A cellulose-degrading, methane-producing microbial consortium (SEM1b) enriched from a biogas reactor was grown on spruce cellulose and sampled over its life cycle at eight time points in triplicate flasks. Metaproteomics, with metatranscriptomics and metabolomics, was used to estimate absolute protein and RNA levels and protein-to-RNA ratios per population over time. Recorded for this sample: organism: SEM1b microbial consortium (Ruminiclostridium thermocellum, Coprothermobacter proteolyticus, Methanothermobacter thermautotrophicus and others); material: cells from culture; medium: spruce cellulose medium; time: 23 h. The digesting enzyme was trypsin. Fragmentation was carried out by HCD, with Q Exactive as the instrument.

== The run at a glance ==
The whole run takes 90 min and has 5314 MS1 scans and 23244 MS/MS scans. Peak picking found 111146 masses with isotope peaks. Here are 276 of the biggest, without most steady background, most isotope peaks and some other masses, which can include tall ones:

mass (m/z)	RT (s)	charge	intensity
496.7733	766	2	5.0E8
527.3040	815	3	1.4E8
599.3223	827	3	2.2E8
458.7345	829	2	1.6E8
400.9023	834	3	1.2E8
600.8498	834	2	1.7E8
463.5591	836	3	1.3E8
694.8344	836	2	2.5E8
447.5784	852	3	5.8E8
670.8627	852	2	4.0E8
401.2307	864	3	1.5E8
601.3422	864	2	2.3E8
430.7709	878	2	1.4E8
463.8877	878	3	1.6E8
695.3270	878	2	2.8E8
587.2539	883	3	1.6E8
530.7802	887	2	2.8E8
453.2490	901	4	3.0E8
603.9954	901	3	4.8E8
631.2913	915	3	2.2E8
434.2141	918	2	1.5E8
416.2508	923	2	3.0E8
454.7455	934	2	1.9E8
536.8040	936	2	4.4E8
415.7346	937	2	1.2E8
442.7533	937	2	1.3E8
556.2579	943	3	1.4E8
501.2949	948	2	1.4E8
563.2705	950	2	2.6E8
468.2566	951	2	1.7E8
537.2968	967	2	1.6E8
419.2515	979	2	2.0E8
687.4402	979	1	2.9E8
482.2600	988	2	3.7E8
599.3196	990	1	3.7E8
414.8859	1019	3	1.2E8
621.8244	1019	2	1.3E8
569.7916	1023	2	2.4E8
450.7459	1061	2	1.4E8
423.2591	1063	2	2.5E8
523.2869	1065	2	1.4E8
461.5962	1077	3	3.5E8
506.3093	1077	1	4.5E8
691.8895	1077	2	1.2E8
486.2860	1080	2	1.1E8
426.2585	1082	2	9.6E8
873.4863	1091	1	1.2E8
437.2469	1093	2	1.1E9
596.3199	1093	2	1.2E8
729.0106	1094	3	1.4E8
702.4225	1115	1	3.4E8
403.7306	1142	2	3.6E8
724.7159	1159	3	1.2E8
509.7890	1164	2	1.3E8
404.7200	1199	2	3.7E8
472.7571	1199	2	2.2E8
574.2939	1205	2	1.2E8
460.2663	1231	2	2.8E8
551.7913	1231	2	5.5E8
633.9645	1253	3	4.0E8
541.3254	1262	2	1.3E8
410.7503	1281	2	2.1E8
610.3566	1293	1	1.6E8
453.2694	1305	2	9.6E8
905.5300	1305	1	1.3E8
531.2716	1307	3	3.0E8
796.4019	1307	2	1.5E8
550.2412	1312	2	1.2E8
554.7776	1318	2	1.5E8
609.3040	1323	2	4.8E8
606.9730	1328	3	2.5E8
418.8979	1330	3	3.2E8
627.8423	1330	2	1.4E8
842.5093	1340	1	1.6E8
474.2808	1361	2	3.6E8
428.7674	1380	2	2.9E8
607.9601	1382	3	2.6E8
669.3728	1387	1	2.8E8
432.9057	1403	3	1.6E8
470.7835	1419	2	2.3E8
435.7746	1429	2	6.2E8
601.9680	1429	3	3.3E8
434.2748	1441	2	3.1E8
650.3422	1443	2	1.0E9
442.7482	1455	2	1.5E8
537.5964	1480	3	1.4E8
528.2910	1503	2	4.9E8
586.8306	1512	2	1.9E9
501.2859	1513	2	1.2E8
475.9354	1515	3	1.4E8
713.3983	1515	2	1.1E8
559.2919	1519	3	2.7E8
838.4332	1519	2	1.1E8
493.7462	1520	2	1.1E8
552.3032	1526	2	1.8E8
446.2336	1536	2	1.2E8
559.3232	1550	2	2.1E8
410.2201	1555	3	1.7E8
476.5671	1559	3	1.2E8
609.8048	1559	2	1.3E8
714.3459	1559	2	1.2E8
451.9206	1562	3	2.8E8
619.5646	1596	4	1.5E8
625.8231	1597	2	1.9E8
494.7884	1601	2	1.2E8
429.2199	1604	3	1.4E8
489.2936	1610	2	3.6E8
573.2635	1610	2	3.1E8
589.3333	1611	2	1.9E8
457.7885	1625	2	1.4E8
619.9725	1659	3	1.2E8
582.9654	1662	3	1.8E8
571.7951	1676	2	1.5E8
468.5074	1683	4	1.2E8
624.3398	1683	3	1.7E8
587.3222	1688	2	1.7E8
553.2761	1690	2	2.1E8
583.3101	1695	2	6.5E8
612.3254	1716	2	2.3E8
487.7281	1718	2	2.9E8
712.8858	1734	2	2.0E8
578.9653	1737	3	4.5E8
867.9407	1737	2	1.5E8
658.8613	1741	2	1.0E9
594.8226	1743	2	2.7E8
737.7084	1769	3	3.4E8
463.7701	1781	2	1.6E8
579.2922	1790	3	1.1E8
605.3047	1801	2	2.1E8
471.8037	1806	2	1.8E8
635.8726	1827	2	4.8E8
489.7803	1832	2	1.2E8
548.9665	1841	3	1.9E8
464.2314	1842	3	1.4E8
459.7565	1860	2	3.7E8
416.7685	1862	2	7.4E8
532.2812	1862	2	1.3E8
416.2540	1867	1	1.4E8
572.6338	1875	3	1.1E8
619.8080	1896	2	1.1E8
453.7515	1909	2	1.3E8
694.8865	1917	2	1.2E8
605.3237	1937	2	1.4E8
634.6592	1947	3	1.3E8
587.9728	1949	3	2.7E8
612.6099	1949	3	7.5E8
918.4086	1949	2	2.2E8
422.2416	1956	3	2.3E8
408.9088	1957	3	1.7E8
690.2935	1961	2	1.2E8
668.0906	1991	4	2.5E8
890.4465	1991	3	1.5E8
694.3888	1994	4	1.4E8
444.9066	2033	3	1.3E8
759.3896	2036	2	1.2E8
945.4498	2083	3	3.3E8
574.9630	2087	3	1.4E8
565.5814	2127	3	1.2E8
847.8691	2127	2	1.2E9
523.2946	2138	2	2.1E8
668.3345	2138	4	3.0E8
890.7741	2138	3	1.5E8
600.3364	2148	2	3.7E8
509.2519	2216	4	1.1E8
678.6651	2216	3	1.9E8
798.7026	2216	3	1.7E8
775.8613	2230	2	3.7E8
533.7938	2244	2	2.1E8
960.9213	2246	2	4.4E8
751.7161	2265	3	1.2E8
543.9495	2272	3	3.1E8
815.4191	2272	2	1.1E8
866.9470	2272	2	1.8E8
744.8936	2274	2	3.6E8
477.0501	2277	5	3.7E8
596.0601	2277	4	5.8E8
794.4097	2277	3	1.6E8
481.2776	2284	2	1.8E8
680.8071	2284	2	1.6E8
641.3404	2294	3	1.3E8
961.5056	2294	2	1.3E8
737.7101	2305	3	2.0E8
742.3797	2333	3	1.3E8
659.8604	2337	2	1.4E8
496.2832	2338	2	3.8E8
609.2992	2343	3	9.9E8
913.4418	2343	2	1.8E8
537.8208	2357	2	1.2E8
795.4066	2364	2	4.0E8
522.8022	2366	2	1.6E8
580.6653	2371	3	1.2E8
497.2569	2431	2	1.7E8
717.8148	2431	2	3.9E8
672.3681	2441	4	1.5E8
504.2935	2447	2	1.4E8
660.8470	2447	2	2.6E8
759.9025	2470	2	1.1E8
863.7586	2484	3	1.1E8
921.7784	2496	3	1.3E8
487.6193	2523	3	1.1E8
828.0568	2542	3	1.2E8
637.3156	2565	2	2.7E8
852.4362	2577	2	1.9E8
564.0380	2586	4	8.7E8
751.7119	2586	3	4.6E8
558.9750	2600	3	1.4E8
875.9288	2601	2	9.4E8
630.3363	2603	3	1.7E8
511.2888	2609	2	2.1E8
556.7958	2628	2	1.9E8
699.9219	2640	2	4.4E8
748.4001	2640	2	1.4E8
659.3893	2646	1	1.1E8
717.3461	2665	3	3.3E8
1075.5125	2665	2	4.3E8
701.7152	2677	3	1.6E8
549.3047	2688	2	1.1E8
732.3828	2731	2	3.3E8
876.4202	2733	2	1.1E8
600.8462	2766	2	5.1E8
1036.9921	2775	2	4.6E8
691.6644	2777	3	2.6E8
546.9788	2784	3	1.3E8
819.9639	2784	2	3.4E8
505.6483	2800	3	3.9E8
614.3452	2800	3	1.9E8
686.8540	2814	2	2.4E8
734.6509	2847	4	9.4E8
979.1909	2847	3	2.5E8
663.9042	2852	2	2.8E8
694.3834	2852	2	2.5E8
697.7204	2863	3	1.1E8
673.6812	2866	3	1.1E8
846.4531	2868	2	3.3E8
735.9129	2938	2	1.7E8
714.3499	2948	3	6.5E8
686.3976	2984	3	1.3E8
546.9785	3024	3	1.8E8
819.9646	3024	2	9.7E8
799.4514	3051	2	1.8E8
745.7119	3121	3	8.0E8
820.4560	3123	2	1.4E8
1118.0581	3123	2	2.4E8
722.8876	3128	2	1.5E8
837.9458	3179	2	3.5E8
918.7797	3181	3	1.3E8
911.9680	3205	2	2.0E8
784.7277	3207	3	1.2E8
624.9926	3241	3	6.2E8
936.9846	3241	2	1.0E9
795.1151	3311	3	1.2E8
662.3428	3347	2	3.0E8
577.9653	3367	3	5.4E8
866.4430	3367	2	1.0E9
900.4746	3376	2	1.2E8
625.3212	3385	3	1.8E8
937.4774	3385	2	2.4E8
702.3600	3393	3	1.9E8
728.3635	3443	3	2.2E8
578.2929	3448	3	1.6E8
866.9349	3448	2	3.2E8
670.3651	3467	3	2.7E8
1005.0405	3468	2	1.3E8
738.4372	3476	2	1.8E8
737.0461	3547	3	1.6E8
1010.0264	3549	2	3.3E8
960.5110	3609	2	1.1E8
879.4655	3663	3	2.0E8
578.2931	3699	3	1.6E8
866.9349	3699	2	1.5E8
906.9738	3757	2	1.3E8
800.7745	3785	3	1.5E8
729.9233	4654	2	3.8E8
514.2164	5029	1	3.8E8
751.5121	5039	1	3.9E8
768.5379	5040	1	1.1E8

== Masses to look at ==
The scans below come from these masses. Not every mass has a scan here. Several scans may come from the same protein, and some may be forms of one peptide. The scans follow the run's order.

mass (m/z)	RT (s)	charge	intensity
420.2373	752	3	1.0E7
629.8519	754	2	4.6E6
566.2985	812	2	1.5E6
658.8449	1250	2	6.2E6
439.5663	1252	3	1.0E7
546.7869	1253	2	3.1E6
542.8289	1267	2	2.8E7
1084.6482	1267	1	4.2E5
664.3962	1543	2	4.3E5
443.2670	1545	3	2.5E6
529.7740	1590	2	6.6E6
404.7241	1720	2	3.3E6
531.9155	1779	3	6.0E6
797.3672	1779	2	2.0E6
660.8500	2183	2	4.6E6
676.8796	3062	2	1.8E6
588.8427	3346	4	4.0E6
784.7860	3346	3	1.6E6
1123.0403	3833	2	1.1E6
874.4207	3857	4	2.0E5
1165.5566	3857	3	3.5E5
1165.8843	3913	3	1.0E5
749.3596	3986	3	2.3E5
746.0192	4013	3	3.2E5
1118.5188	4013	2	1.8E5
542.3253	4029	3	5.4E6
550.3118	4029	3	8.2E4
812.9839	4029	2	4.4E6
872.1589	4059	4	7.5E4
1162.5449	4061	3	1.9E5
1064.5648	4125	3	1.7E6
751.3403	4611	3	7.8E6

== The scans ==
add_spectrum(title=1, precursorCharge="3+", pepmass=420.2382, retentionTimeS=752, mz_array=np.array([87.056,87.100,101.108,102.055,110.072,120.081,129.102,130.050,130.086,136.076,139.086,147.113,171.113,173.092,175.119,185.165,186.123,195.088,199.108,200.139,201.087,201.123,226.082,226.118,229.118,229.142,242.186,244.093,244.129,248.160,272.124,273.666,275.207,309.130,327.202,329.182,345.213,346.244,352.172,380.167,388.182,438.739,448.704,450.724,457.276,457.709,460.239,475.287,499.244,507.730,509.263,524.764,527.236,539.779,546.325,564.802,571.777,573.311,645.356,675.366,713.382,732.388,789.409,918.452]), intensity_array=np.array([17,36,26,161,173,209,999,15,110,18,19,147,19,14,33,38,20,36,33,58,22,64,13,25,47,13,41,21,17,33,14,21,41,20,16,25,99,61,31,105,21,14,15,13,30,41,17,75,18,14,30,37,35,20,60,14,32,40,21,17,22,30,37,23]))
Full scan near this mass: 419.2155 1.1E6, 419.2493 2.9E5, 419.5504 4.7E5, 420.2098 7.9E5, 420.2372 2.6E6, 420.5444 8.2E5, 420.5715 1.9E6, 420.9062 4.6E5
Call: LKVENEAEAKK 99%
Protein: Homoserine dehydrogenase (Cthe_1376, A3DF79, Acetivibrio thermocellus)
Fragment ions:
87.056  imm(N)
101.108  imm(K)
102.055  imm(E)
129.102  y(1)-18
130.086  y(1)-17
147.113  y(1)
229.142  y(4)-18^2+
242.186  b(2)
272.124  int. AEA
273.666  y(5)^2+
275.207  y(2)
329.182  y(6)-18^2+
346.244  y(3)
450.724  y(8)-18^2+
457.276  y(4)-18
475.287  y(4)
509.263  y(9)^2+
546.325  y(5)
564.802  y(10)-17^2+
573.311  y(10)^2+
675.366  y(6)
713.382  b(6)
789.409  y(7)
918.452  y(8)

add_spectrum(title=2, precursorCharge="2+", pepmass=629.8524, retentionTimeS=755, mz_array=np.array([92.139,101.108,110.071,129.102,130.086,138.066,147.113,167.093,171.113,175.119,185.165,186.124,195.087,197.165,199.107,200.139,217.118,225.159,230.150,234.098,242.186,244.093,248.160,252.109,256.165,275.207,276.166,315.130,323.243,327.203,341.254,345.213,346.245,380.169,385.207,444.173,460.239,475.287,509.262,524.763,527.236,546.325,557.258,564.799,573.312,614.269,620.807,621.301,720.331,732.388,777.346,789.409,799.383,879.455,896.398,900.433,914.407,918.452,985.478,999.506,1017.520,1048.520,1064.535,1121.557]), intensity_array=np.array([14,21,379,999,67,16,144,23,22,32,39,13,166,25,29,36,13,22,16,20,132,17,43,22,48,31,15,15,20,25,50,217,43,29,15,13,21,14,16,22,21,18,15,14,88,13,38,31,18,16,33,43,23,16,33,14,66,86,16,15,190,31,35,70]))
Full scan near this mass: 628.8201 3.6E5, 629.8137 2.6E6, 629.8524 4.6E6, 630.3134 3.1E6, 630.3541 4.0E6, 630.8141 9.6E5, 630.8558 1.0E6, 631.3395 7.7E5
The same neutral mass as scan 1, in a different charge state and at about the same time. Shared peaks include scan 1's y(2), y(3), y(4), y(5), y(7), y(8), y(9)^2+ and y(10)^2+.
Call: LKVENEAEAKK 99%
Protein: Homoserine dehydrogenase (Cthe_1376, A3DF79, Acetivibrio thermocellus)
Fragment ions:
101.108  imm(K)
129.102  y(1)-18
130.086  y(1)-17
147.113  y(1)
225.159  b(2)-17
242.186  b(2)
275.207  y(2)
315.130  int. NEA
323.243  b(3)-18
341.254  b(3)
346.245  y(3)
444.173  int. ENEA
475.287  y(4)
509.262  y(9)^2+
546.325  y(5)
564.799  y(10)-17^2+
573.312  y(10)^2+
789.409  y(7)
900.433  y(8)-18
918.452  y(8)
999.506  y(9)-18
1017.520  y(9)
Probably mixed in: HGGGAFSGKDPTK, 2+, precursor 629.81. Ions: b(2) 195.087, y(2) 248.160, b(3) 252.109, y(3) 345.213, b(5) 380.169, y(4) 460.239, b(6) 527.236, b(7) 614.269, y(7) 732.388, b(9) 799.383, y(8) 879.455, b(10) 914.407, y(11) 1064.535, y(12) 1121.557

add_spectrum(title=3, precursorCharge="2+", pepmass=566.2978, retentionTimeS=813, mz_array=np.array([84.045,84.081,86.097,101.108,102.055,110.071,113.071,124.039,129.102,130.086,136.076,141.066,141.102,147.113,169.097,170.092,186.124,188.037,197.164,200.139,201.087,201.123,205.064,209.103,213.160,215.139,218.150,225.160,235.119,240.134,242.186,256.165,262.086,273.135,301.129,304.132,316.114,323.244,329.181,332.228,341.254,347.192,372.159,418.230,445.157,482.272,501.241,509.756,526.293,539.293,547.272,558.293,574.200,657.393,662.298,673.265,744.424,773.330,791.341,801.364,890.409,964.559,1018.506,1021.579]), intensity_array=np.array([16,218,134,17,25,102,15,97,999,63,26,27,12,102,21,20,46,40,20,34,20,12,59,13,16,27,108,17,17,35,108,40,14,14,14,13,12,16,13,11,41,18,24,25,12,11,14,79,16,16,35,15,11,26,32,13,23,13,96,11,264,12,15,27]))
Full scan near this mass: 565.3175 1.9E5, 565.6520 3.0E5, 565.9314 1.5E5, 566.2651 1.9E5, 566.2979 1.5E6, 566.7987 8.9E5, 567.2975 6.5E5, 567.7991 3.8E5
Compared with scan 2, this peptide measures about 127.11 Da lighter. Recurring here: that scan's b(2), b(3) and y(1). Shifted by that mass, divided by the ion's charge: scan 2's y(7) to 662.298 (y(6) here), y(8) to 791.341 (y(7) here), y(9) to 890.409 (y(8) here), y(10)^2+ to 509.756 (y(9)^2+ here).
Call: LKVEN[Deamidated]EAEAK 99%
Protein: Homoserine dehydrogenase (Cthe_1376, A3DF79, Acetivibrio thermocellus)
Fragment ions:
84.045  imm(E-18)
84.081  imm(K-17)
86.097  imm(L/I)
101.108  imm(K)
102.055  imm(E)
129.102  y(1)-18
130.086  y(1)-17
147.113  y(1)
200.139  y(2)-18
201.123  y(2)-17
218.150  y(2)
225.160  b(2)-17
242.186  b(2)
316.114  int. N[Deamidated]EA
323.244  b(3)-18
329.181  y(3)-18
341.254  b(3)
347.192  y(3)
418.230  y(4)
445.157  int. EN[Deamidated]EA
501.241  y(9)-17^2+
509.756  y(9)^2+
547.272  y(5)
662.298  y(6)
773.330  y(7)-18
791.341  y(7)
890.409  y(8)
1018.506  y(9)

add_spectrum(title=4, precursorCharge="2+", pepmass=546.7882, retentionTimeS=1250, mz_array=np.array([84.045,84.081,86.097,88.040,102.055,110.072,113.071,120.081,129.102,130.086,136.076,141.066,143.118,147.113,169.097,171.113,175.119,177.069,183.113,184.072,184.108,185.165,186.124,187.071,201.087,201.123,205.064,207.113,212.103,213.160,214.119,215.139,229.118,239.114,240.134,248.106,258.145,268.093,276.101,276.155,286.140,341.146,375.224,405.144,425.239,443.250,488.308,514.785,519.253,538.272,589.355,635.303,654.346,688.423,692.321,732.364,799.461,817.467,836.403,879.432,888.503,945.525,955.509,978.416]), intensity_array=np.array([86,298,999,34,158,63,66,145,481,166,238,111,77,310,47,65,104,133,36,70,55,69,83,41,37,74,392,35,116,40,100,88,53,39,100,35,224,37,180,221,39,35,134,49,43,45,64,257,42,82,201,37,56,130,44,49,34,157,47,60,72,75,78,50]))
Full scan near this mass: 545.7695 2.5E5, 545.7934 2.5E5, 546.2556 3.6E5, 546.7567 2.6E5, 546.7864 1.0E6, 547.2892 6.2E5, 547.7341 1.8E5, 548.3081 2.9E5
Call: not identified

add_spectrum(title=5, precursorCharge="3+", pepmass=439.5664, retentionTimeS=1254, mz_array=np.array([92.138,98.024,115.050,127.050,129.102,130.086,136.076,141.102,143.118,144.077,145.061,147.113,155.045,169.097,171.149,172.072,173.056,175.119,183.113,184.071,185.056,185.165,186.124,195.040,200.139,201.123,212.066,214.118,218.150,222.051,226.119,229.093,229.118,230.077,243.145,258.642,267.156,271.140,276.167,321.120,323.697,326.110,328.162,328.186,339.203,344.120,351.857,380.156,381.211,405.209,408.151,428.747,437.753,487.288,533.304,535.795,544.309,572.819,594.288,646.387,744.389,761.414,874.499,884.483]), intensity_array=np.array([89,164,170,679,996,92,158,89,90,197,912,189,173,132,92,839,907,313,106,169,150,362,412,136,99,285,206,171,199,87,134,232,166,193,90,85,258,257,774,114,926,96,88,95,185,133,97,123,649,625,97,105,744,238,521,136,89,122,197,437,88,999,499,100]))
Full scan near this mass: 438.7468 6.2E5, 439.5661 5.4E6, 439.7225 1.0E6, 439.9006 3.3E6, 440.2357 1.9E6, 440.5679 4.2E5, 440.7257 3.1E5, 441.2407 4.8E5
Call: DGGNVIDLKETR 99%
Protein: Homoserine dehydrogenase (Cthe_1376, A3DF79, Acetivibrio thermocellus)
Fragment ions:
115.050  int. GG
144.077  int. GN-28
145.061  a(2)
155.045  b(2)-18
172.072  int. GN
173.056  b(2)
175.119  y(1)
186.124  int. NV-28
201.123  int. ID-28
212.066  b(3)-18
214.118  int. NV
229.093  int. GGN
229.118  int. ID
230.077  b(3)
258.642  y(4)-17^2+
267.156  y(4)^2+
271.140  int. GNV
276.167  y(2)
323.697  y(5)^2+
326.110  b(4)-18
328.162  int. GGNV
328.186  int. VID
344.120  b(4)
381.211  y(6)^2+
405.209  y(3)
428.747  y(7)-18^2+
437.753  y(7)^2+
487.288  y(8)^2+
533.304  y(4)
535.795  y(9)-17^2+
544.309  y(9)^2+
572.819  y(10)^2+
646.387  y(5)
744.389  y(6)-17
761.414  y(6)
874.499  y(7)

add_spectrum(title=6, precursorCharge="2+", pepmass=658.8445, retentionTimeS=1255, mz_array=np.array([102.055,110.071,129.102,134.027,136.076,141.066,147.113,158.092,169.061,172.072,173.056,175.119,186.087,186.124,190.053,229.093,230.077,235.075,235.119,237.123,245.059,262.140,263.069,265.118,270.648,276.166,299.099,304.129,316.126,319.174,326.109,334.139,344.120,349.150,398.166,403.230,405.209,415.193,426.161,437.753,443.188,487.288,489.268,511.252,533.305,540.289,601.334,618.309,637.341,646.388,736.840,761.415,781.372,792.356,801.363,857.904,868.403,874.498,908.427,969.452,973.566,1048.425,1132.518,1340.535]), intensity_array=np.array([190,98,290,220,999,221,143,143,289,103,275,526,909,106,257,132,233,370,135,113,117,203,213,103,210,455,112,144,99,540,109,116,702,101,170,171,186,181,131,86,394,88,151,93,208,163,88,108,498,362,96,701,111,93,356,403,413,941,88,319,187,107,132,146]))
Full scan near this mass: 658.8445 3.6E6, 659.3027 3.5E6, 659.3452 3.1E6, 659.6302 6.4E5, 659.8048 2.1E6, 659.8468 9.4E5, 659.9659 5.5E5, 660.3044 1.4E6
Same neutral mass as scan 5, in a different charge state and at about the same time. Recurring here: scan 5's y(2), y(3), y(4), y(5), y(6), y(7), y(7)^2+ and y(8)^2+.
Call: DGGNVIDLKETR 99%
Protein: Homoserine dehydrogenase (Cthe_1376, A3DF79, Acetivibrio thermocellus)
Fragment ions:
102.055  imm(E)
158.092  y(1)-17
173.056  b(2)
175.119  y(1)
229.093  int. GGN
230.077  b(3)
276.166  y(2)
316.126  a(4)
326.109  b(4)-18
344.120  b(4)
405.209  y(3)
415.193  a(5)
426.161  b(5)-17
437.753  y(7)^2+
443.188  b(5)
487.288  y(8)^2+
533.305  y(4)
601.334  y(11)^2+
646.388  y(5)
761.415  y(6)
874.498  y(7)
973.566  y(8)
Probably mixed in: ANYTSYENIDK, 2+, precursor 659.30. Ions: y(1) 147.113, b(2) 186.087, y(2) 262.140, b(3) 349.150, y(4) 489.268, y(5) 618.309, y(6) 781.372, y(7) 868.403, y(8) 969.452, y(9) 1132.518

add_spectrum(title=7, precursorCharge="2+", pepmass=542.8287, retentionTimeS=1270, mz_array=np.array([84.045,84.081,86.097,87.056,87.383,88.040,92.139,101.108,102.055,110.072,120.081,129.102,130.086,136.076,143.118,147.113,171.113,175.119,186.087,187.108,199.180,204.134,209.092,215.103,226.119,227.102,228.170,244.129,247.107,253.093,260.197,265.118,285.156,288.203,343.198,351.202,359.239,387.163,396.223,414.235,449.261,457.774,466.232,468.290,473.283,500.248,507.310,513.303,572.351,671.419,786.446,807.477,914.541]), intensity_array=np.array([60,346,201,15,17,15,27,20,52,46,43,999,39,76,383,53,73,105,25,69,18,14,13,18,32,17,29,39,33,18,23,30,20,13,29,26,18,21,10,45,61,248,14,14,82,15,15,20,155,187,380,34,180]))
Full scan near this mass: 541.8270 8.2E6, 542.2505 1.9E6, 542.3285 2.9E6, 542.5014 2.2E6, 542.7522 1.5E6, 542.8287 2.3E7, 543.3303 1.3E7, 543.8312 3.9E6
Call: AVKDVVNAIR 99%
Protein: Homoserine dehydrogenase (Cthe_1376, A3DF79, Acetivibrio thermocellus)
Fragment ions:
84.081  imm(K-17)
86.097  imm(L/I)
87.056  imm(N)
88.040  imm(D)
101.108  imm(K)
143.118  a(2)
171.113  b(2)
175.119  y(1)
186.087  int. NA
187.108  int. DV-28
215.103  int. DV
228.170  int. VK
244.129  int. KD
285.156  int. VNA
288.203  y(2)
343.198  int. VKD
359.239  y(3)
396.223  b(4)-18
414.235  b(4)
449.261  y(8)-17^2+
457.774  y(8)^2+
473.283  y(4)
507.310  y(9)^2+
513.303  b(5)
572.351  y(5)
671.419  y(6)
786.446  y(7)
914.541  y(8)

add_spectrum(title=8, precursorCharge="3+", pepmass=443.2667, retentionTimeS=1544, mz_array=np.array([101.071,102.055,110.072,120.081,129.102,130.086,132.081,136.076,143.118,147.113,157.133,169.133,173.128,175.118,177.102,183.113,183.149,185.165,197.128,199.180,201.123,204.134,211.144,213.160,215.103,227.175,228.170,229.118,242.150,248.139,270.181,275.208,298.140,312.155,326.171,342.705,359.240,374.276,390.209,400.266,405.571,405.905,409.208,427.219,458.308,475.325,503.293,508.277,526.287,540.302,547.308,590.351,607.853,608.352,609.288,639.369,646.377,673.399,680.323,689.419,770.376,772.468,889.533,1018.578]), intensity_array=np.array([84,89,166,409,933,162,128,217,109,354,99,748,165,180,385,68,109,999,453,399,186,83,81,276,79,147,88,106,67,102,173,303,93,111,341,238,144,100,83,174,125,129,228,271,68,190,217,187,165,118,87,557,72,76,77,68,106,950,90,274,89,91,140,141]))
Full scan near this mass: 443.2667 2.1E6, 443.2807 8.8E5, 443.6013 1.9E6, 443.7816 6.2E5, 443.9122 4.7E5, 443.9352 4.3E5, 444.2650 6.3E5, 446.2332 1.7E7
Call: IPVETVVDTVKK 99%
Protein: Ammonium transporter (Cthe_1499, A3DFJ8, Acetivibrio thermocellus)
Fragment ions:
102.055  imm(E)
129.102  y(1)-18
130.086  y(1)-17
147.113  y(1)
183.149  a(2)
211.144  b(2)
275.208  y(2)
374.276  y(3)
405.571  y(11)^3+
405.905  y(11)^3+ isotope
475.325  y(4)
540.302  b(5)
590.351  y(5)
607.853  y(11)^2+
608.352  y(11)^2+ isotope
639.369  b(6)
689.419  y(6)
889.533  y(8)
1018.578  y(9)

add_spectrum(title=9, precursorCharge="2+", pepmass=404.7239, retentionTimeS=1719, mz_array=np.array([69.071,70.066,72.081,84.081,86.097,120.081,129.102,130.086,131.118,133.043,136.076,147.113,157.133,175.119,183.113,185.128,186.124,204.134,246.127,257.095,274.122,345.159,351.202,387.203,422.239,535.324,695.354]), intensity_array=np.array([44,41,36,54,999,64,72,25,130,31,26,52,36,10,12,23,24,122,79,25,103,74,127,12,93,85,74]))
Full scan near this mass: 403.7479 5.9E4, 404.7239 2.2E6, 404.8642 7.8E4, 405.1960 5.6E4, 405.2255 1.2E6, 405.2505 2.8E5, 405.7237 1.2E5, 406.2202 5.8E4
Call: C[Carbamidomethyl]IAIFGK 98%
Protein: Glycosyltransferase sugar-binding region containing DXD motif (Cthe_2550, A3DIH2, Acetivibrio thermocellus)
Fragment ions:
84.081  imm(K-17)
86.097  imm(L/I)
120.081  imm(F)
129.102  y(1)-18
130.086  y(1)-17
133.043  a(1)
147.113  y(1)
157.133  int. IA-28
185.128  int. IA
186.124  y(2)-18
204.134  y(2)
246.127  a(2)
274.122  b(2)
345.159  b(3)
351.202  y(3)
535.324  y(5)

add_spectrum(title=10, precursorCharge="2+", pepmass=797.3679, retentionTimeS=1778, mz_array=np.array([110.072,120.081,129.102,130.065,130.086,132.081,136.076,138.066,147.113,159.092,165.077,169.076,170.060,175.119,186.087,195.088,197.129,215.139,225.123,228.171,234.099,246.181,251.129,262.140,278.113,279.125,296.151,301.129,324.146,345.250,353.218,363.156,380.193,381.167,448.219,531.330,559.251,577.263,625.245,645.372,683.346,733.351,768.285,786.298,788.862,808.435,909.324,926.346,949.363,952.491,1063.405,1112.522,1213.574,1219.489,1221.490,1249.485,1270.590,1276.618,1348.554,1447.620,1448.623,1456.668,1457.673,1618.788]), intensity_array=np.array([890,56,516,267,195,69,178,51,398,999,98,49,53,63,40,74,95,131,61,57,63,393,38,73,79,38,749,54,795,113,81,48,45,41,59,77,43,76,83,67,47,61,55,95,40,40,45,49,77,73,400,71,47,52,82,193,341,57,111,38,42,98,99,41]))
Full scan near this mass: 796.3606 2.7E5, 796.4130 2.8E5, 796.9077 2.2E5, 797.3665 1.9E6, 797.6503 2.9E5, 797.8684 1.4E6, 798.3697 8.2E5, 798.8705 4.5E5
Call: HWGTC[Carbamidomethyl]GSYNWVVK 99%
Protein: Homoserine dehydrogenase (Cthe_1376, A3DF79, Acetivibrio thermocellus)
Fragment ions:
110.072  imm(H)
129.102  y(1)-18
130.086  y(1)-17
136.076  imm(Y)
147.113  y(1)
159.092  imm(W)
228.171  y(2)-18
246.181  y(2)
278.113  int. YN
296.151  a(2)
301.129  int. NW
324.146  b(2)
345.250  y(3)
363.156  b(3)-18
381.167  b(3)
531.330  y(4)
625.245  b(10)^2+
645.372  y(5)
768.285  b(7)-18
786.298  b(7)
788.862  prec-17^2+
808.435  y(6)
949.363  b(8)
952.491  y(8)
1063.405  b(9)
1112.522  y(9)
1213.574  y(10)
1221.490  a(10)
1249.485  b(10)
1270.590  y(11)
1348.554  b(11)
1447.620  b(12)
1448.623  b(12) isotope
1456.668  y(12)
1457.673  y(12) isotope

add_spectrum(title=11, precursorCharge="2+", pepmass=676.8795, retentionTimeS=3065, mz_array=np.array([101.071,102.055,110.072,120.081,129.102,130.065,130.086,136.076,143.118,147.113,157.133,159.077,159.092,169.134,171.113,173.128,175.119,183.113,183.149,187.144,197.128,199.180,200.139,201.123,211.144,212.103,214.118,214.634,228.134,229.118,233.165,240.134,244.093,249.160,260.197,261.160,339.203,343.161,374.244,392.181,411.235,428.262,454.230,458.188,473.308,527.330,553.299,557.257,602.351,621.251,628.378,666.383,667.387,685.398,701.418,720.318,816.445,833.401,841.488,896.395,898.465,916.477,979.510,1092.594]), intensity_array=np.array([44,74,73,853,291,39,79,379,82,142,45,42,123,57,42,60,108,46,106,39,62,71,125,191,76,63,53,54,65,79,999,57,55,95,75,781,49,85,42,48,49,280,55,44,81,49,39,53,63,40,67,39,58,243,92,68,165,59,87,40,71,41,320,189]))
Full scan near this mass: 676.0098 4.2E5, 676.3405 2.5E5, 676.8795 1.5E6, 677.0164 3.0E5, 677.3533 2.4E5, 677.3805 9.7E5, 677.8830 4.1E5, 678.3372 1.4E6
Call: IFIYDVENVIK 99%
Protein: Ammonium transporter (Cthe_1499, A3DFJ8, Acetivibrio thermocellus)
Fragment ions:
102.055  imm(E)
120.081  imm(F)
129.102  y(1)-18
130.086  y(1)-17
136.076  imm(Y)
147.113  y(1)
201.123  int. VE-28
214.118  int. NV
229.118  int. VE
233.165  a(2)
244.093  int. EN
260.197  y(2)
261.160  b(2)
343.161  int. VEN
374.244  b(3)
392.181  int. IYD
458.188  int. DVEN
473.308  y(4)
602.351  y(5)
701.418  y(6)
816.445  y(7)
979.510  y(8)
1092.594  y(9)

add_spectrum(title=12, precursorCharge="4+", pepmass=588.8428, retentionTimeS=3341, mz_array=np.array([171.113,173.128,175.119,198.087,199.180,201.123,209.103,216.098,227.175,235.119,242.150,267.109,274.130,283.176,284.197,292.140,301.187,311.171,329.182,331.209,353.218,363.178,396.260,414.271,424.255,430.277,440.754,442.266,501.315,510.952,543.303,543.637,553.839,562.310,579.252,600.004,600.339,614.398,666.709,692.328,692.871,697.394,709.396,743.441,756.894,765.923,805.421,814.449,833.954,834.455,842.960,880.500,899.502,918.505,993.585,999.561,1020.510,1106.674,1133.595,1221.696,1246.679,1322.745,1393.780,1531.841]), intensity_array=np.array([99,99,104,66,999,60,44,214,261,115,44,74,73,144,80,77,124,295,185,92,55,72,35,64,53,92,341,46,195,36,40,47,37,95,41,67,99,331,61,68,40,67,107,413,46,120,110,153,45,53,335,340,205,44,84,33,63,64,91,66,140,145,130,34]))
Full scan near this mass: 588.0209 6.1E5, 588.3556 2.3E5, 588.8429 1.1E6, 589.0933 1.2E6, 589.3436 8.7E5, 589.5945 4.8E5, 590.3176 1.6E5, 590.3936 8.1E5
Call: LLGASIIGPHATDIIHELVVGVK 90%
Protein: Dihydrolipoyl dehydrogenase (LPD, F4LVP7, Tepidanaerobacter acetatoxydans)
Fragment ions:
199.180  a(2)
227.175  b(2)
284.197  b(3)
424.255  b(5)-18
440.754  y(8)^2+
442.266  b(5)
510.952  y(14)^3+
543.303  y(15)^3+
543.637  y(15)^3+ isotope
553.839  y(10)^2+
562.310  y(16)^3+
600.004  y(17)^3+
600.339  y(17)^3+ isotope
666.709  y(19)^3+
697.394  y(13)^2+
709.396  y(21)^3+
765.923  y(14)^2+
814.449  y(15)^2+
833.954  y(16)-18^2+
834.455  y(16)-17^2+
842.960  y(16)^2+
880.500  y(8)
899.502  y(17)^2+
993.585  y(9)
999.561  y(19)^2+
1106.674  y(10)
1221.696  y(11)
1246.679  b(13)
1322.745  y(12)
1393.780  y(13)

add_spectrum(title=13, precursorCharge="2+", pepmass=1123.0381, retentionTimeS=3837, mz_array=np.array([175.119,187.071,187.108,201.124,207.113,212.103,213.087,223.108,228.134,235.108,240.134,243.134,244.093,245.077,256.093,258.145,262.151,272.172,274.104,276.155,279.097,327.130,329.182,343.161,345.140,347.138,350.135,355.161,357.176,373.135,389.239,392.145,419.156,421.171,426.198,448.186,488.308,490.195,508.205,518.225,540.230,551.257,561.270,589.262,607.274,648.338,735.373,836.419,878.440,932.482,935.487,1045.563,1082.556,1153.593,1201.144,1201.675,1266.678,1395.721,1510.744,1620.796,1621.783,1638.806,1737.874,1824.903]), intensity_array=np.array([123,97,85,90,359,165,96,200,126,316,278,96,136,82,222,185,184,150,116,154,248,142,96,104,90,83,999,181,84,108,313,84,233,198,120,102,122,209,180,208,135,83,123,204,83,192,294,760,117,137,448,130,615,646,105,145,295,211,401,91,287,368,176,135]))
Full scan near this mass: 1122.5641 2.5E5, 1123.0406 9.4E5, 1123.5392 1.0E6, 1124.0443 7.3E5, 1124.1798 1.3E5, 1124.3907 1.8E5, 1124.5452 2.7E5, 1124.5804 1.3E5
Call: AYDASVQDELAFVTSC[Carbamidomethyl]VLEK 99%
Protein: Homoserine dehydrogenase (Cthe_1376, A3DF79, Acetivibrio thermocellus)
Fragment ions:
187.071  int. DA
187.108  int. SV
201.124  int. VT
207.113  a(2)
228.134  int. VQ
235.108  b(2)
243.134  int. EL
244.093  int. QD
245.077  int. DE
256.093  int. DAS-18
258.145  y(2)-18
274.104  int. DAS
276.155  y(2)
279.097  int. YD
343.161  int. VQD
347.138  int. SC[Carbamidomethyl]V
350.135  b(3)
373.135  int. QDE
389.239  y(3)
421.171  b(4)
448.186  int. VTSC[Carbamidomethyl]
488.308  y(4)
490.195  b(5)-18
508.205  b(5)
589.262  b(6)-18
607.274  b(6)
648.338  y(5)
735.373  y(6)
836.419  y(7)
935.487  y(8)
1082.556  y(9)
1153.593  y(10)
1266.678  y(11)
1395.721  y(12)
1510.744  y(13)
1620.796  y(14)-18
1621.783  y(14)-17
1638.806  y(14)
1737.874  y(15)
1824.903  y(16)

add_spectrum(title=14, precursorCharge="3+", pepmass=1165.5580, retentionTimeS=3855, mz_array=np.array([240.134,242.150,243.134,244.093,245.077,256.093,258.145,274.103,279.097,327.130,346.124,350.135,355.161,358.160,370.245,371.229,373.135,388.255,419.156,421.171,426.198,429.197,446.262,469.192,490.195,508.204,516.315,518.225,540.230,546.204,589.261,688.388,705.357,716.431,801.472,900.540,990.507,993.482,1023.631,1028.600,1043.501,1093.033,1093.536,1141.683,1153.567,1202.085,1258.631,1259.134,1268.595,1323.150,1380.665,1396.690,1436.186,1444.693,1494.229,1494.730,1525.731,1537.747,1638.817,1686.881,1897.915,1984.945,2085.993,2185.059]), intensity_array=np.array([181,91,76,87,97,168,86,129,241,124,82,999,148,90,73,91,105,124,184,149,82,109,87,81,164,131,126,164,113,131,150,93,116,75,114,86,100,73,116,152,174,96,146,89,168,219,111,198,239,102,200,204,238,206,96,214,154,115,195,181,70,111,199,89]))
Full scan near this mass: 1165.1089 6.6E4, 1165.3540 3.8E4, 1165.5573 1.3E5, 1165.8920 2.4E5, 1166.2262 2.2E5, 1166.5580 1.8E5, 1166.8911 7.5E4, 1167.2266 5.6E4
Relative to scan 13, the neutral mass is about 1249.59 Da heavier. The peaks in common include that scan's b(3), b(4) and b(5). Moved by the same mass: that scan's y(2) to 1525.731 (y(12) here), y(3) to 1638.817 (y(13) here), y(5) to 1897.915 (y(15) here), y(6) to 1984.945 (y(16) here), y(7) to 2085.993 (y(17) here).
Call: AYDASVQDELAFVTSC[Carbamidomethyl]VLEKDYC[Carbamidomethyl]NSLQQLK 99%
Protein: Homoserine dehydrogenase (Cthe_1376, A3DF79, Acetivibrio thermocellus)
Fragment ions:
240.134  int. EK-18
242.150  int. LQ
243.134  int. EL
244.093  int. QD
245.077  int. DE
256.093  int. DAS-18
258.145  int. EK
274.103  int. DAS
279.097  int. YD
350.135  b(3)
358.160  int. DEL
370.245  y(3)-18
371.229  y(3)-17
373.135  int. QDE
388.255  y(3)
421.171  b(4)
429.197  int. DELA
490.195  b(5)-18
508.204  b(5)
516.315  y(4)
589.261  b(6)-18
716.431  y(6)
990.507  y(8)
1043.501  y(17)^2+
1093.033  y(18)^2+
1093.536  y(18)^2+ isotope
1153.567  y(9)
1202.085  y(20)^2+
1258.631  y(21)^2+
1259.134  y(21)^2+ isotope
1268.595  y(10)
1323.150  y(22)^2+
1380.665  y(23)^2+
1396.690  y(11)
1436.186  y(24)-17^2+
1444.693  y(24)^2+
1494.229  y(25)^2+
1494.730  y(25)^2+ isotope
1525.731  y(12)
1537.747  y(26)^2+
1638.817  y(13)
1897.915  y(15)
1984.945  y(16)
2085.993  y(17)
2185.059  y(18)

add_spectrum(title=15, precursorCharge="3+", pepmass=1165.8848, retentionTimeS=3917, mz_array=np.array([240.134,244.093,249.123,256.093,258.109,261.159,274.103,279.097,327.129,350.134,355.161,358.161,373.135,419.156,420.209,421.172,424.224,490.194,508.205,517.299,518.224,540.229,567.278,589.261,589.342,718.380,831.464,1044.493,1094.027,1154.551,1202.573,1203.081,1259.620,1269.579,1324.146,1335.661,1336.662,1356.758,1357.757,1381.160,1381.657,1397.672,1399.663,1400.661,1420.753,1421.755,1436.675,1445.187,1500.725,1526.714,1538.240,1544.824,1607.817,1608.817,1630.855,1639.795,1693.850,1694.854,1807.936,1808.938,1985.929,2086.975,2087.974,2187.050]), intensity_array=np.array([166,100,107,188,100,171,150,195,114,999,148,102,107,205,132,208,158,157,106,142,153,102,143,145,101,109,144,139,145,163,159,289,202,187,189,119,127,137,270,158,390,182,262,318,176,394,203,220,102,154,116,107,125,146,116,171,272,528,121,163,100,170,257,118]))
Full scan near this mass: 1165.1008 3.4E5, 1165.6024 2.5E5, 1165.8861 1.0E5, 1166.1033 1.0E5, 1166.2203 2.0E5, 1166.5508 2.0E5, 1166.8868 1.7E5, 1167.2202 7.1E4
Against scan 14, the neutral mass is about 0.98 Da heavier. Recurring here: that scan's b(3), b(4) and b(5). Shifted by that mass: that scan's y(4) to 517.299, y(9) to 1154.551, y(10) to 1269.579, y(11) to 1397.672, y(12) to 1526.714.
Call: AYDASVQDELAFVTSC[Carbamidomethyl]VLEKDYC[Carbamidomethyl]NSLQ[Deamidated]QLK 50%; AYDASVQDELAFVTSC[Carbamidomethyl]VLEKDYC[Carbamidomethyl]NSLQQ[Deamidated]LK 45%
Same sequence; the site is what is uncertain.
Protein: Homoserine dehydrogenase (Cthe_1376, A3DF79, Acetivibrio thermocellus)
Fragment ions under the best match:
256.093  int. DAS-18
274.103  int. DAS
350.134  b(3)
358.161  int. DEL
373.135  int. QDE
421.172  b(4)
490.194  b(5)-18
508.205  b(5)
517.299  y(4)
589.261  b(6)-18
831.464  y(7)
1154.551  y(9)
1202.573  y(20)^2+
1203.081  y(20)^2+ isotope
1269.579  y(10)
1381.160  y(23)^2+
1381.657  y(23)^2+ isotope
1397.672  y(11)
1436.675  y(24)-17^2+
1445.187  y(24)^2+
1526.714  y(12)
1538.240  y(26)^2+
1639.795  y(13)
1985.929  y(16)
2086.975  y(17)
2087.974  y(17) isotope

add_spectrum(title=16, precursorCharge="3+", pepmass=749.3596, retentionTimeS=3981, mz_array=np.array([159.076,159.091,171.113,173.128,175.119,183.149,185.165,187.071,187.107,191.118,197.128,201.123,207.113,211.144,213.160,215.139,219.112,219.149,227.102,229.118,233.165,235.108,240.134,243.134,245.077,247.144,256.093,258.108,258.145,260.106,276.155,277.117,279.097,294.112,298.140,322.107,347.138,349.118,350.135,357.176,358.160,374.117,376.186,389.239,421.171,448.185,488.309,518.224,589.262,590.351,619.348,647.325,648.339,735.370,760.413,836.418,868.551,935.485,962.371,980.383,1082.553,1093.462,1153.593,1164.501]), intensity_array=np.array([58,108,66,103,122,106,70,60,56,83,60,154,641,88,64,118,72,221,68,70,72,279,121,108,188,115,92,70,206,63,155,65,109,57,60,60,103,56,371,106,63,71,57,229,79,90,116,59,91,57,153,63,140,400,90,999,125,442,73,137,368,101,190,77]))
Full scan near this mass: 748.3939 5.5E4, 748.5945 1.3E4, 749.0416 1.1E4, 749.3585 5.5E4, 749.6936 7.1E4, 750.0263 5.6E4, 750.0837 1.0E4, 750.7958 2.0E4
Against scan 13, the neutral mass is about 1.00 Da heavier. Recurring here: that scan's y(3), y(4), y(5), y(6), y(7), y(8), y(9) and y(10).
Call: AYDASVQ[Deamidated]DELAFVTSC[Carbamidomethyl]VLEK 95%
Protein: Homoserine dehydrogenase (Cthe_1376, A3DF79, Acetivibrio thermocellus)
Fragment ions:
159.076  int. AS
173.128  int. VT-28
185.165  int. VL-28
187.071  int. DA
187.107  int. SV
191.118  int. AF-28
201.123  int. VT
207.113  a(2)
213.160  int. VL
215.139  int. EL-28
219.112  int. AF
219.149  int. FV-28
229.118  int. VQ[Deamidated]
235.108  b(2)
243.134  int. EL
245.077  int. Q[Deamidated]D
247.144  int. FV
258.145  y(2)-18
260.106  int. C[Carbamidomethyl]V
276.155  y(2)
279.097  int. YD
347.138  int. SC[Carbamidomethyl]V
349.118  int. TSC[Carbamidomethyl]
350.135  b(3)
358.160  int. DEL
374.117  int. Q[Deamidated]DE
389.239  y(3)
421.171  b(4)
448.185  int. VTSC[Carbamidomethyl]
488.309  y(4)
589.262  b(6)-18
648.339  y(5)
735.370  y(6)
836.418  y(7)
935.485  y(8)
962.371  b(9)-18
980.383  b(9)
1082.553  y(9)
1093.462  b(10)
1153.593  y(10)
1164.501  b(11)

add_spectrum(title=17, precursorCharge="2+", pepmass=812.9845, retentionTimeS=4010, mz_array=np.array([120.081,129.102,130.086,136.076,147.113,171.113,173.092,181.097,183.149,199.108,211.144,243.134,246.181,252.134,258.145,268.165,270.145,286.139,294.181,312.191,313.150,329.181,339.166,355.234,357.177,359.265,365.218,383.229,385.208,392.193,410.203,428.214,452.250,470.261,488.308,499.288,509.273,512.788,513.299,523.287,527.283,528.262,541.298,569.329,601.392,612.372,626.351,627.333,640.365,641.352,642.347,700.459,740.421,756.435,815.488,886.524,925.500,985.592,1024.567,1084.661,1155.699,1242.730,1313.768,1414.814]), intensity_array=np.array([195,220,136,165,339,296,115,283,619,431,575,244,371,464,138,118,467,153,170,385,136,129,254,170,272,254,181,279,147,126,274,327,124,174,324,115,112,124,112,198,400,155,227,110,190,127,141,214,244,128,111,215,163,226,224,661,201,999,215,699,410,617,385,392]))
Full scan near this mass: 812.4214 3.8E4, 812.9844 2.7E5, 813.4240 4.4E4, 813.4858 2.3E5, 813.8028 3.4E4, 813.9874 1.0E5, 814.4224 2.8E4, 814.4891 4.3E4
Call: LPTASAVVADVIEIVK 99%
Protein: Homoserine dehydrogenase (Cthe_1376, A3DF79, Acetivibrio thermocellus)
Fragment ions:
129.102  y(1)-18
130.086  y(1)-17
147.113  y(1)
171.113  int. AV
173.092  int. TA
181.097  int. PT-18
183.149  a(2)
199.108  int. PT
211.144  b(2)
243.134  int. IE
246.181  y(2)
252.134  int. PTA-18
258.145  int. SAV
270.145  int. PTA
286.139  int. VAD
294.181  b(3)-18
312.191  b(3)
329.181  int. ASAV
355.234  a(4)
357.177  int. PTAS
359.265  y(3)
365.218  b(4)-18
383.229  b(4)
385.208  int. VVAD
428.214  int. PTASA
452.250  b(5)-18
470.261  b(5)
488.308  y(4)
513.299  a(6)
523.287  b(6)-18
527.283  int. PTASAV
541.298  b(6)
601.392  y(5)
612.372  a(7)
640.365  b(7)
700.459  y(6)
756.435  y(15)^2+
815.488  y(7)
886.524  y(8)
925.500  b(10)
985.592  y(9)
1024.567  b(11)
1084.661  y(10)
1155.699  y(11)
1242.730  y(12)
1313.768  y(13)
1414.814  y(14)

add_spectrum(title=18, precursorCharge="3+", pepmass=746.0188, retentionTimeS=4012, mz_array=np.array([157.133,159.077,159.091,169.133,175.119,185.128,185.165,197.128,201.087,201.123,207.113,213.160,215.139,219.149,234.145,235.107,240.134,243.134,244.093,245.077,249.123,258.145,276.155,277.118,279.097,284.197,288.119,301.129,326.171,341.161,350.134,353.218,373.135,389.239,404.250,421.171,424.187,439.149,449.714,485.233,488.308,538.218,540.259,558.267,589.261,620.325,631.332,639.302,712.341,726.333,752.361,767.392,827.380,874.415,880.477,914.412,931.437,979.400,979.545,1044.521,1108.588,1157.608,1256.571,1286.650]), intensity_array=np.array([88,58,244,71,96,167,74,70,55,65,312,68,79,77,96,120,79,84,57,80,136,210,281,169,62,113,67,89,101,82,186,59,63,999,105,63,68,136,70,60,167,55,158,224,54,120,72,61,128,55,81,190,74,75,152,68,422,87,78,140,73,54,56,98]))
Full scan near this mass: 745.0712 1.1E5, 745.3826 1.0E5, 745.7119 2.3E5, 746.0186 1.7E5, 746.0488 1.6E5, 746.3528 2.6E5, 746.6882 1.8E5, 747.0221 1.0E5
Compared with scan 13, the neutral mass is about 9.03 Da lighter. Shared peaks include that scan's b(2), b(3), b(4), y(2), y(3) and y(4). Moved by the same mass: that scan's y(5) to 639.302, y(6) to 726.333, y(7) to 827.380.
Call: AYDASVQDELAFVTSC[Trioxidation]VLEK 90%
Protein: Homoserine dehydrogenase (Cthe_1376, A3DF79, Acetivibrio thermocellus)
Fragment ions:
207.113  a(2)
235.107  b(2)
258.145  y(2)-18
276.155  y(2)
350.134  b(3)
373.135  int. QDE
389.239  y(3)
421.171  b(4)
439.149  int. VTSC[Trioxidation]
488.308  y(4)
589.261  b(6)-18
639.302  y(5)
726.333  y(6)
827.380  y(7)
979.400  b(9)

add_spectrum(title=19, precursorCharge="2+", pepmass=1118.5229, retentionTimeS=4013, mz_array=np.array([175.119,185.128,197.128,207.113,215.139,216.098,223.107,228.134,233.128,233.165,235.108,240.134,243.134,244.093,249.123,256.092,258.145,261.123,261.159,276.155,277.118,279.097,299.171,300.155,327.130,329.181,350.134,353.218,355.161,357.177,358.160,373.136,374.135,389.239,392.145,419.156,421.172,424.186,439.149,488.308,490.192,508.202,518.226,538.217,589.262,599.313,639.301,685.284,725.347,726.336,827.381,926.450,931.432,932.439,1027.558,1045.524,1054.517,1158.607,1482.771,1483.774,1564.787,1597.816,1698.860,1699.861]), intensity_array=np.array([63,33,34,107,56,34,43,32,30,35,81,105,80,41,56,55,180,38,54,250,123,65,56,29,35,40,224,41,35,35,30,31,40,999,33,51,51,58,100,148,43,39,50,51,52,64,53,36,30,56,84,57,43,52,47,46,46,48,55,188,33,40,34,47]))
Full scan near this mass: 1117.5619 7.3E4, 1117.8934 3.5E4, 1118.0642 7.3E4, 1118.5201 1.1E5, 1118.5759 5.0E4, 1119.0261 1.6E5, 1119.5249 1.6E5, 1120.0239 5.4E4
Same neutral mass as scan 18, in a different charge state and at about the same time. Recurring here: that scan's b(3), b(4), y(2), y(3), y(4), y(5), y(6) and y(7).
Call: AYDASVQDELAFVTSC[Trioxidation]VLEK 90%
Protein: Homoserine dehydrogenase (Cthe_1376, A3DF79, Acetivibrio thermocellus)
Fragment ions:
185.128  int. LA
207.113  a(2)
215.139  int. EL-28
216.098  int. QD-28
228.134  int. VQ
235.108  b(2)
243.134  int. EL
244.093  int. QD
258.145  y(2)-18
276.155  y(2)
279.097  int. YD
350.134  b(3)
358.160  int. DEL
373.136  int. QDE
389.239  y(3)
421.172  b(4)
439.149  int. VTSC[Trioxidation]
488.308  y(4)
490.192  b(5)-18
508.202  b(5)
589.262  b(6)-18
639.301  y(5)
726.336  y(6)
827.381  y(7)
926.450  y(8)

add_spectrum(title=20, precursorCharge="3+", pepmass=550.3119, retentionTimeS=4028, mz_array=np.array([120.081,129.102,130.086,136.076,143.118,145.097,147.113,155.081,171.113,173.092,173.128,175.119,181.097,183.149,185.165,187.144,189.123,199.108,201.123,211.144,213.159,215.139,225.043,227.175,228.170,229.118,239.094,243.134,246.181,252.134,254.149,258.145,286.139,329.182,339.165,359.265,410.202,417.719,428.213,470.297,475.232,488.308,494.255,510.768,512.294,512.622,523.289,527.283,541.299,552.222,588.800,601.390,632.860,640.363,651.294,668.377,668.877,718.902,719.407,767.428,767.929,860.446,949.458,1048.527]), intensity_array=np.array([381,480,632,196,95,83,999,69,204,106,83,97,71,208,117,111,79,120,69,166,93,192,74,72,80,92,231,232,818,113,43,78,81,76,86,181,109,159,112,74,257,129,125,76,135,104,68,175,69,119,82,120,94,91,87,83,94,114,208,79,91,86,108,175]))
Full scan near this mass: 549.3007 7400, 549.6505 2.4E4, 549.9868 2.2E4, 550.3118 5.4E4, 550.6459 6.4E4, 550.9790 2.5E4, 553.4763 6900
Against scan 17, the neutral mass is about 23.96 Da heavier. Recurring here: that scan's b(2), b(6), b(7), y(1), y(2), y(3), y(4) and y(5). Moved by the same mass: that scan's b(10) to 949.458, b(11) to 1048.527.
Call: LPTASAVVADVIEIVK + an aluminium ion in place of three protons (+23.958 Da) (site open) 90%
Protein: Homoserine dehydrogenase (Cthe_1376, A3DF79, Acetivibrio thermocellus)
Fragment ions:
129.102  y(1)-18
130.086  y(1)-17
147.113  y(1)
183.149  a(2)
211.144  b(2)
228.170  y(2)-18
246.181  y(2)
258.145  int. SAV
329.182  int. ASAV
359.265  y(3)
428.213  int. PTASA
470.297  y(4)-18
488.308  y(4)
523.289  b(6)-18
527.283  int. PTASAV
541.299  b(6)
601.390  y(5)
640.363  b(7)
949.458  b(10)
1048.527  b(11)

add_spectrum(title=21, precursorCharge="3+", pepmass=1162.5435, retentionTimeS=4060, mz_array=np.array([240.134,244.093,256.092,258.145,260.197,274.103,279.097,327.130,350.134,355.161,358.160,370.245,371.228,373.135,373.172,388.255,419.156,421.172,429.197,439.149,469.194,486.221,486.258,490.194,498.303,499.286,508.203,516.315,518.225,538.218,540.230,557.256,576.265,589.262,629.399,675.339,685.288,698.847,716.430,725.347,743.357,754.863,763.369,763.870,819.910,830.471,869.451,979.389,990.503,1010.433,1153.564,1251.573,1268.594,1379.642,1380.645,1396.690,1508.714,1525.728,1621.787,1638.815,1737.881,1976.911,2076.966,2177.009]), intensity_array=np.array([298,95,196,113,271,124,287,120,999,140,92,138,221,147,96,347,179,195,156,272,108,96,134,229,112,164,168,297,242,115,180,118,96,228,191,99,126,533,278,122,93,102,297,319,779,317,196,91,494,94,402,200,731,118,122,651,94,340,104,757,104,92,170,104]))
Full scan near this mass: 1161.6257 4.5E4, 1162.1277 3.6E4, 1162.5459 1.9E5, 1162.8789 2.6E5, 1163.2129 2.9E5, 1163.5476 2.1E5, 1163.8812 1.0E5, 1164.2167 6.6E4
Relative to scan 14, this peptide measures about 9.04 Da lighter. The peaks in common include that scan's y(4), y(6), y(8), y(9), y(10), y(11), y(12) and y(13). Moved by the same mass: scan 14's y(17) to 2076.966.
Call: AYDASVQDELAFVTSC[Trioxidation]VLEKDYC[Carbamidomethyl]NSLQQLK 85%
Protein: Homoserine dehydrogenase (Cthe_1376, A3DF79, Acetivibrio thermocellus)
Fragment ions:
240.134  int. EK-18
244.093  int. QD
256.092  int. DAS-18
258.145  int. EK
260.197  y(2)
274.103  int. DAS
279.097  int. YD
350.134  b(3)
355.161  int. EKD-18
358.160  int. DEL
370.245  y(3)-18
371.228  y(3)-17
373.135  int. QDE
373.172  int. EKD
388.255  y(3)
421.172  b(4)
429.197  int. DELA
439.149  int. VTSC[Trioxidation]
486.221  int. QDEL
486.258  int. LEKD
490.194  b(5)-18
498.303  y(4)-18
499.286  y(4)-17
508.203  b(5)
516.315  y(4)
589.262  b(6)-18
629.399  y(5)
698.847  y(11)^2+
716.430  y(6)
763.369  y(12)^2+
763.870  y(12)^2+ isotope
819.910  y(13)^2+
830.471  y(7)
869.451  y(14)^2+
990.503  y(8)
1153.564  y(9)
1251.573  y(10)-17
1268.594  y(10)
1396.690  y(11)
1508.714  y(12)-17
1525.728  y(12)
1621.787  y(13)-17
1638.815  y(13)
1737.881  y(14)
2076.966  y(17)

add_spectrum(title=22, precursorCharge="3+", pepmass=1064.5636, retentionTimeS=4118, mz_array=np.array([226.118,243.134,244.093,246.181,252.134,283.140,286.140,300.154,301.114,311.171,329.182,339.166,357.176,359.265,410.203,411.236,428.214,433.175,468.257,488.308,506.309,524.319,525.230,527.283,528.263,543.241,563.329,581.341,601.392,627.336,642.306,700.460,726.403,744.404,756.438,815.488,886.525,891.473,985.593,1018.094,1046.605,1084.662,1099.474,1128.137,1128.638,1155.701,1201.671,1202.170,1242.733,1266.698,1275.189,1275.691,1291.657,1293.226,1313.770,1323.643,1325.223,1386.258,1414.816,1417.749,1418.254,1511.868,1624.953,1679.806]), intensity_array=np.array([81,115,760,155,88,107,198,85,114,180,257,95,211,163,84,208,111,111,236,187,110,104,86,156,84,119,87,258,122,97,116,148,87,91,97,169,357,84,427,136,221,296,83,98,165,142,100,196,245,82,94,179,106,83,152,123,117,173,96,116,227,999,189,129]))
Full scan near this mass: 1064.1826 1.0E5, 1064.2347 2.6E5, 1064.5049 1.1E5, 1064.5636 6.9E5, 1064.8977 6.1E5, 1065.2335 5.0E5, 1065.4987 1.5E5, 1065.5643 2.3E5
Call: GDAIGEVM[Oxidation]FYGPGAGKLPTASAVVADVIEIVK at M+1 99%
Protein: Homoserine dehydrogenase (Cthe_1376, A3DF79, Acetivibrio thermocellus)
Fragment ions:
226.118  int. PGA
243.134  int. IE
244.093  b(3)
246.181  y(2)
283.140  int. GPGA
286.140  int. GEV
300.154  int. DAI
329.182  a(4)
339.166  b(4)-18
357.176  b(4)
359.265  y(3)
411.236  int. PGAGK
428.214  int. PTASA
433.175  int. GEVM[Oxidation]
488.308  y(4)
524.319  int. PGAGKL
525.230  b(6)-18
527.283  int. PTASAV
543.241  b(6)
601.392  y(5)
642.306  b(7)
700.460  y(6)
756.438  y(15)^2+
815.488  y(7)
886.525  y(8)
985.593  y(9)
1018.094  y(21)^2+
1046.605  y(22)^2+
1084.662  y(10)
1099.474  b(10)
1128.137  y(23)^2+
1128.638  y(23)^2+ isotope
1155.701  y(11)
1201.671  y(24)^2+
1202.170  y(24)^2+ isotope
1242.733  y(12)
1275.189  y(25)^2+
1275.691  y(25)^2+ isotope
1313.770  y(13)
1414.816  y(14)
1417.749  y(28)^2+
1418.254  y(28)^2+ isotope
1511.868  y(15)
1624.953  y(16)
1679.806  b(17)

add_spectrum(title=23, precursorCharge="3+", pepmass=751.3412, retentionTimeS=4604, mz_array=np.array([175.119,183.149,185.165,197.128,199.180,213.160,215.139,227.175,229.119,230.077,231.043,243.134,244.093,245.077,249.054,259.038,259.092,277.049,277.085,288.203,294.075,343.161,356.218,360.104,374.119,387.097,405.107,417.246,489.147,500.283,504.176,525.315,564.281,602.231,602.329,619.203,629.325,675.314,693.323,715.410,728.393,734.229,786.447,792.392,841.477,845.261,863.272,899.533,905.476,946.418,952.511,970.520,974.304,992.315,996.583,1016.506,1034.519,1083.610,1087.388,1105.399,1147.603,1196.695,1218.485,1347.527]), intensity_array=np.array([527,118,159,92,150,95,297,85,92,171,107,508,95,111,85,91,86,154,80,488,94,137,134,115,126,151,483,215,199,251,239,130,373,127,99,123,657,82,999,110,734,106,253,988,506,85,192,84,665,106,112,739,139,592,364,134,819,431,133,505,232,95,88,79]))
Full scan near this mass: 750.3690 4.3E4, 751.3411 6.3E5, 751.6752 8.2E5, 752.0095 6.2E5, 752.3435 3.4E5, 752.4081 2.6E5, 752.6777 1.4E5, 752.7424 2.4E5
Call: unknown

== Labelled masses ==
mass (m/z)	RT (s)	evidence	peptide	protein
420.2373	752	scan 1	LKVENEAEAKK	Homoserine dehydrogenase (A3DF79)
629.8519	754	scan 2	LKVENEAEAKK	Homoserine dehydrogenase (A3DF79)
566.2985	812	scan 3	LKVEN[Deamidated]EAEAK	Homoserine dehydrogenase (A3DF79)
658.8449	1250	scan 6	DGGNVIDLKETR	Homoserine dehydrogenase (A3DF79)
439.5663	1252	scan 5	DGGNVIDLKETR	Homoserine dehydrogenase (A3DF79)
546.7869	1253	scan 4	unknown	-
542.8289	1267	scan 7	AVKDVVNAIR	Homoserine dehydrogenase (A3DF79)
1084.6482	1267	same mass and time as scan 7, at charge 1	AVKDVVNAIR	Homoserine dehydrogenase (A3DF79)
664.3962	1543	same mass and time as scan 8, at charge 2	IPVETVVDTVKK	Ammonium transporter (A3DFJ8)
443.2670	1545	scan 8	IPVETVVDTVKK	Ammonium transporter (A3DFJ8)
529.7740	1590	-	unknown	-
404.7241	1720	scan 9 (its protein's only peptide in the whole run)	C[Carbamidomethyl]IAIFGK	Glycosyltransferase sugar-binding region containing DXD motif (A3DIH2) (rests on one peptide)
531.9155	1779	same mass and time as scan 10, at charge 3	HWGTC[Carbamidomethyl]GSYNWVVK	Homoserine dehydrogenase (A3DF79)
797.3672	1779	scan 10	HWGTC[Carbamidomethyl]GSYNWVVK	Homoserine dehydrogenase (A3DF79)
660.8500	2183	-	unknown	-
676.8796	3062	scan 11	IFIYDVENVIK	Ammonium transporter (A3DFJ8)
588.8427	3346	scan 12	LLGASIIGPHATDIIHELVVGVK	LPD
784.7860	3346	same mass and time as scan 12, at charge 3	LLGASIIGPHATDIIHELVVGVK	LPD
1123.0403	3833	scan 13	AYDASVQDELAFVTSC[Carbamidomethyl]VLEK	Homoserine dehydrogenase (A3DF79)
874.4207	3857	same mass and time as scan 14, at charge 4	AYDASVQDELAFVTSC[Carbamidomethyl]VLEKDYC[Carbamidomethyl]NSLQQLK	Homoserine dehydrogenase (A3DF79)
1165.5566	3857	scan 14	AYDASVQDELAFVTSC[Carbamidomethyl]VLEKDYC[Carbamidomethyl]NSLQQLK	Homoserine dehydrogenase (A3DF79)
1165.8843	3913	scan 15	AYDASVQDELAFVTSC[Carbamidomethyl]VLEKDYC[Carbamidomethyl]NSLQ[Deamidated]QLK (site uncertain)	Homoserine dehydrogenase (A3DF79)
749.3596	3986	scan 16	AYDASVQ[Deamidated]DELAFVTSC[Carbamidomethyl]VLEK	Homoserine dehydrogenase (A3DF79)
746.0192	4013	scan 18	AYDASVQDELAFVTSC[Trioxidation]VLEK	Homoserine dehydrogenase (A3DF79)
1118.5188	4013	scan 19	AYDASVQDELAFVTSC[Trioxidation]VLEK	Homoserine dehydrogenase (A3DF79)
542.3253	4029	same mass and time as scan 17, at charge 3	LPTASAVVADVIEIVK	Homoserine dehydrogenase (A3DF79)
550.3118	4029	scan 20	LPTASAVVADVIEIVK with an aluminium ion in place of three protons (+23.958 Da) (unlocalised)	Homoserine dehydrogenase (A3DF79)
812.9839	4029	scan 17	LPTASAVVADVIEIVK	Homoserine dehydrogenase (A3DF79)
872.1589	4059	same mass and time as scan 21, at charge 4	AYDASVQDELAFVTSC[Trioxidation]VLEKDYC[Carbamidomethyl]NSLQQLK	Homoserine dehydrogenase (A3DF79)
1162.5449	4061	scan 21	AYDASVQDELAFVTSC[Trioxidation]VLEKDYC[Carbamidomethyl]NSLQQLK	Homoserine dehydrogenase (A3DF79)
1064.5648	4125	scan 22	GDAIGEVM[Oxidation]FYGPGAGKLPTASAVVADVIEIVK at M+1	Homoserine dehydrogenase (A3DF79)
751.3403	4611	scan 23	unknown	-

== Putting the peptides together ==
- Scans 1, 2, 3, 5, 6, 7, 10, 13, 14, 15, 16, 17, 18, 19, 20, 21 and 22: 9 peptides of Homoserine dehydrogenase (Cthe_1376, A3DF79, Acetivibrio thermocellus). These scans cover residues 283-339, 346-356, 370-399 and 403-412 of its 415 residues.
- Scans 8 and 11: 2 peptides of Ammonium transporter (Cthe_1499, A3DFJ8, Acetivibrio thermocellus). These scans cover residues 536-547 and 559-569 of its 584 residues.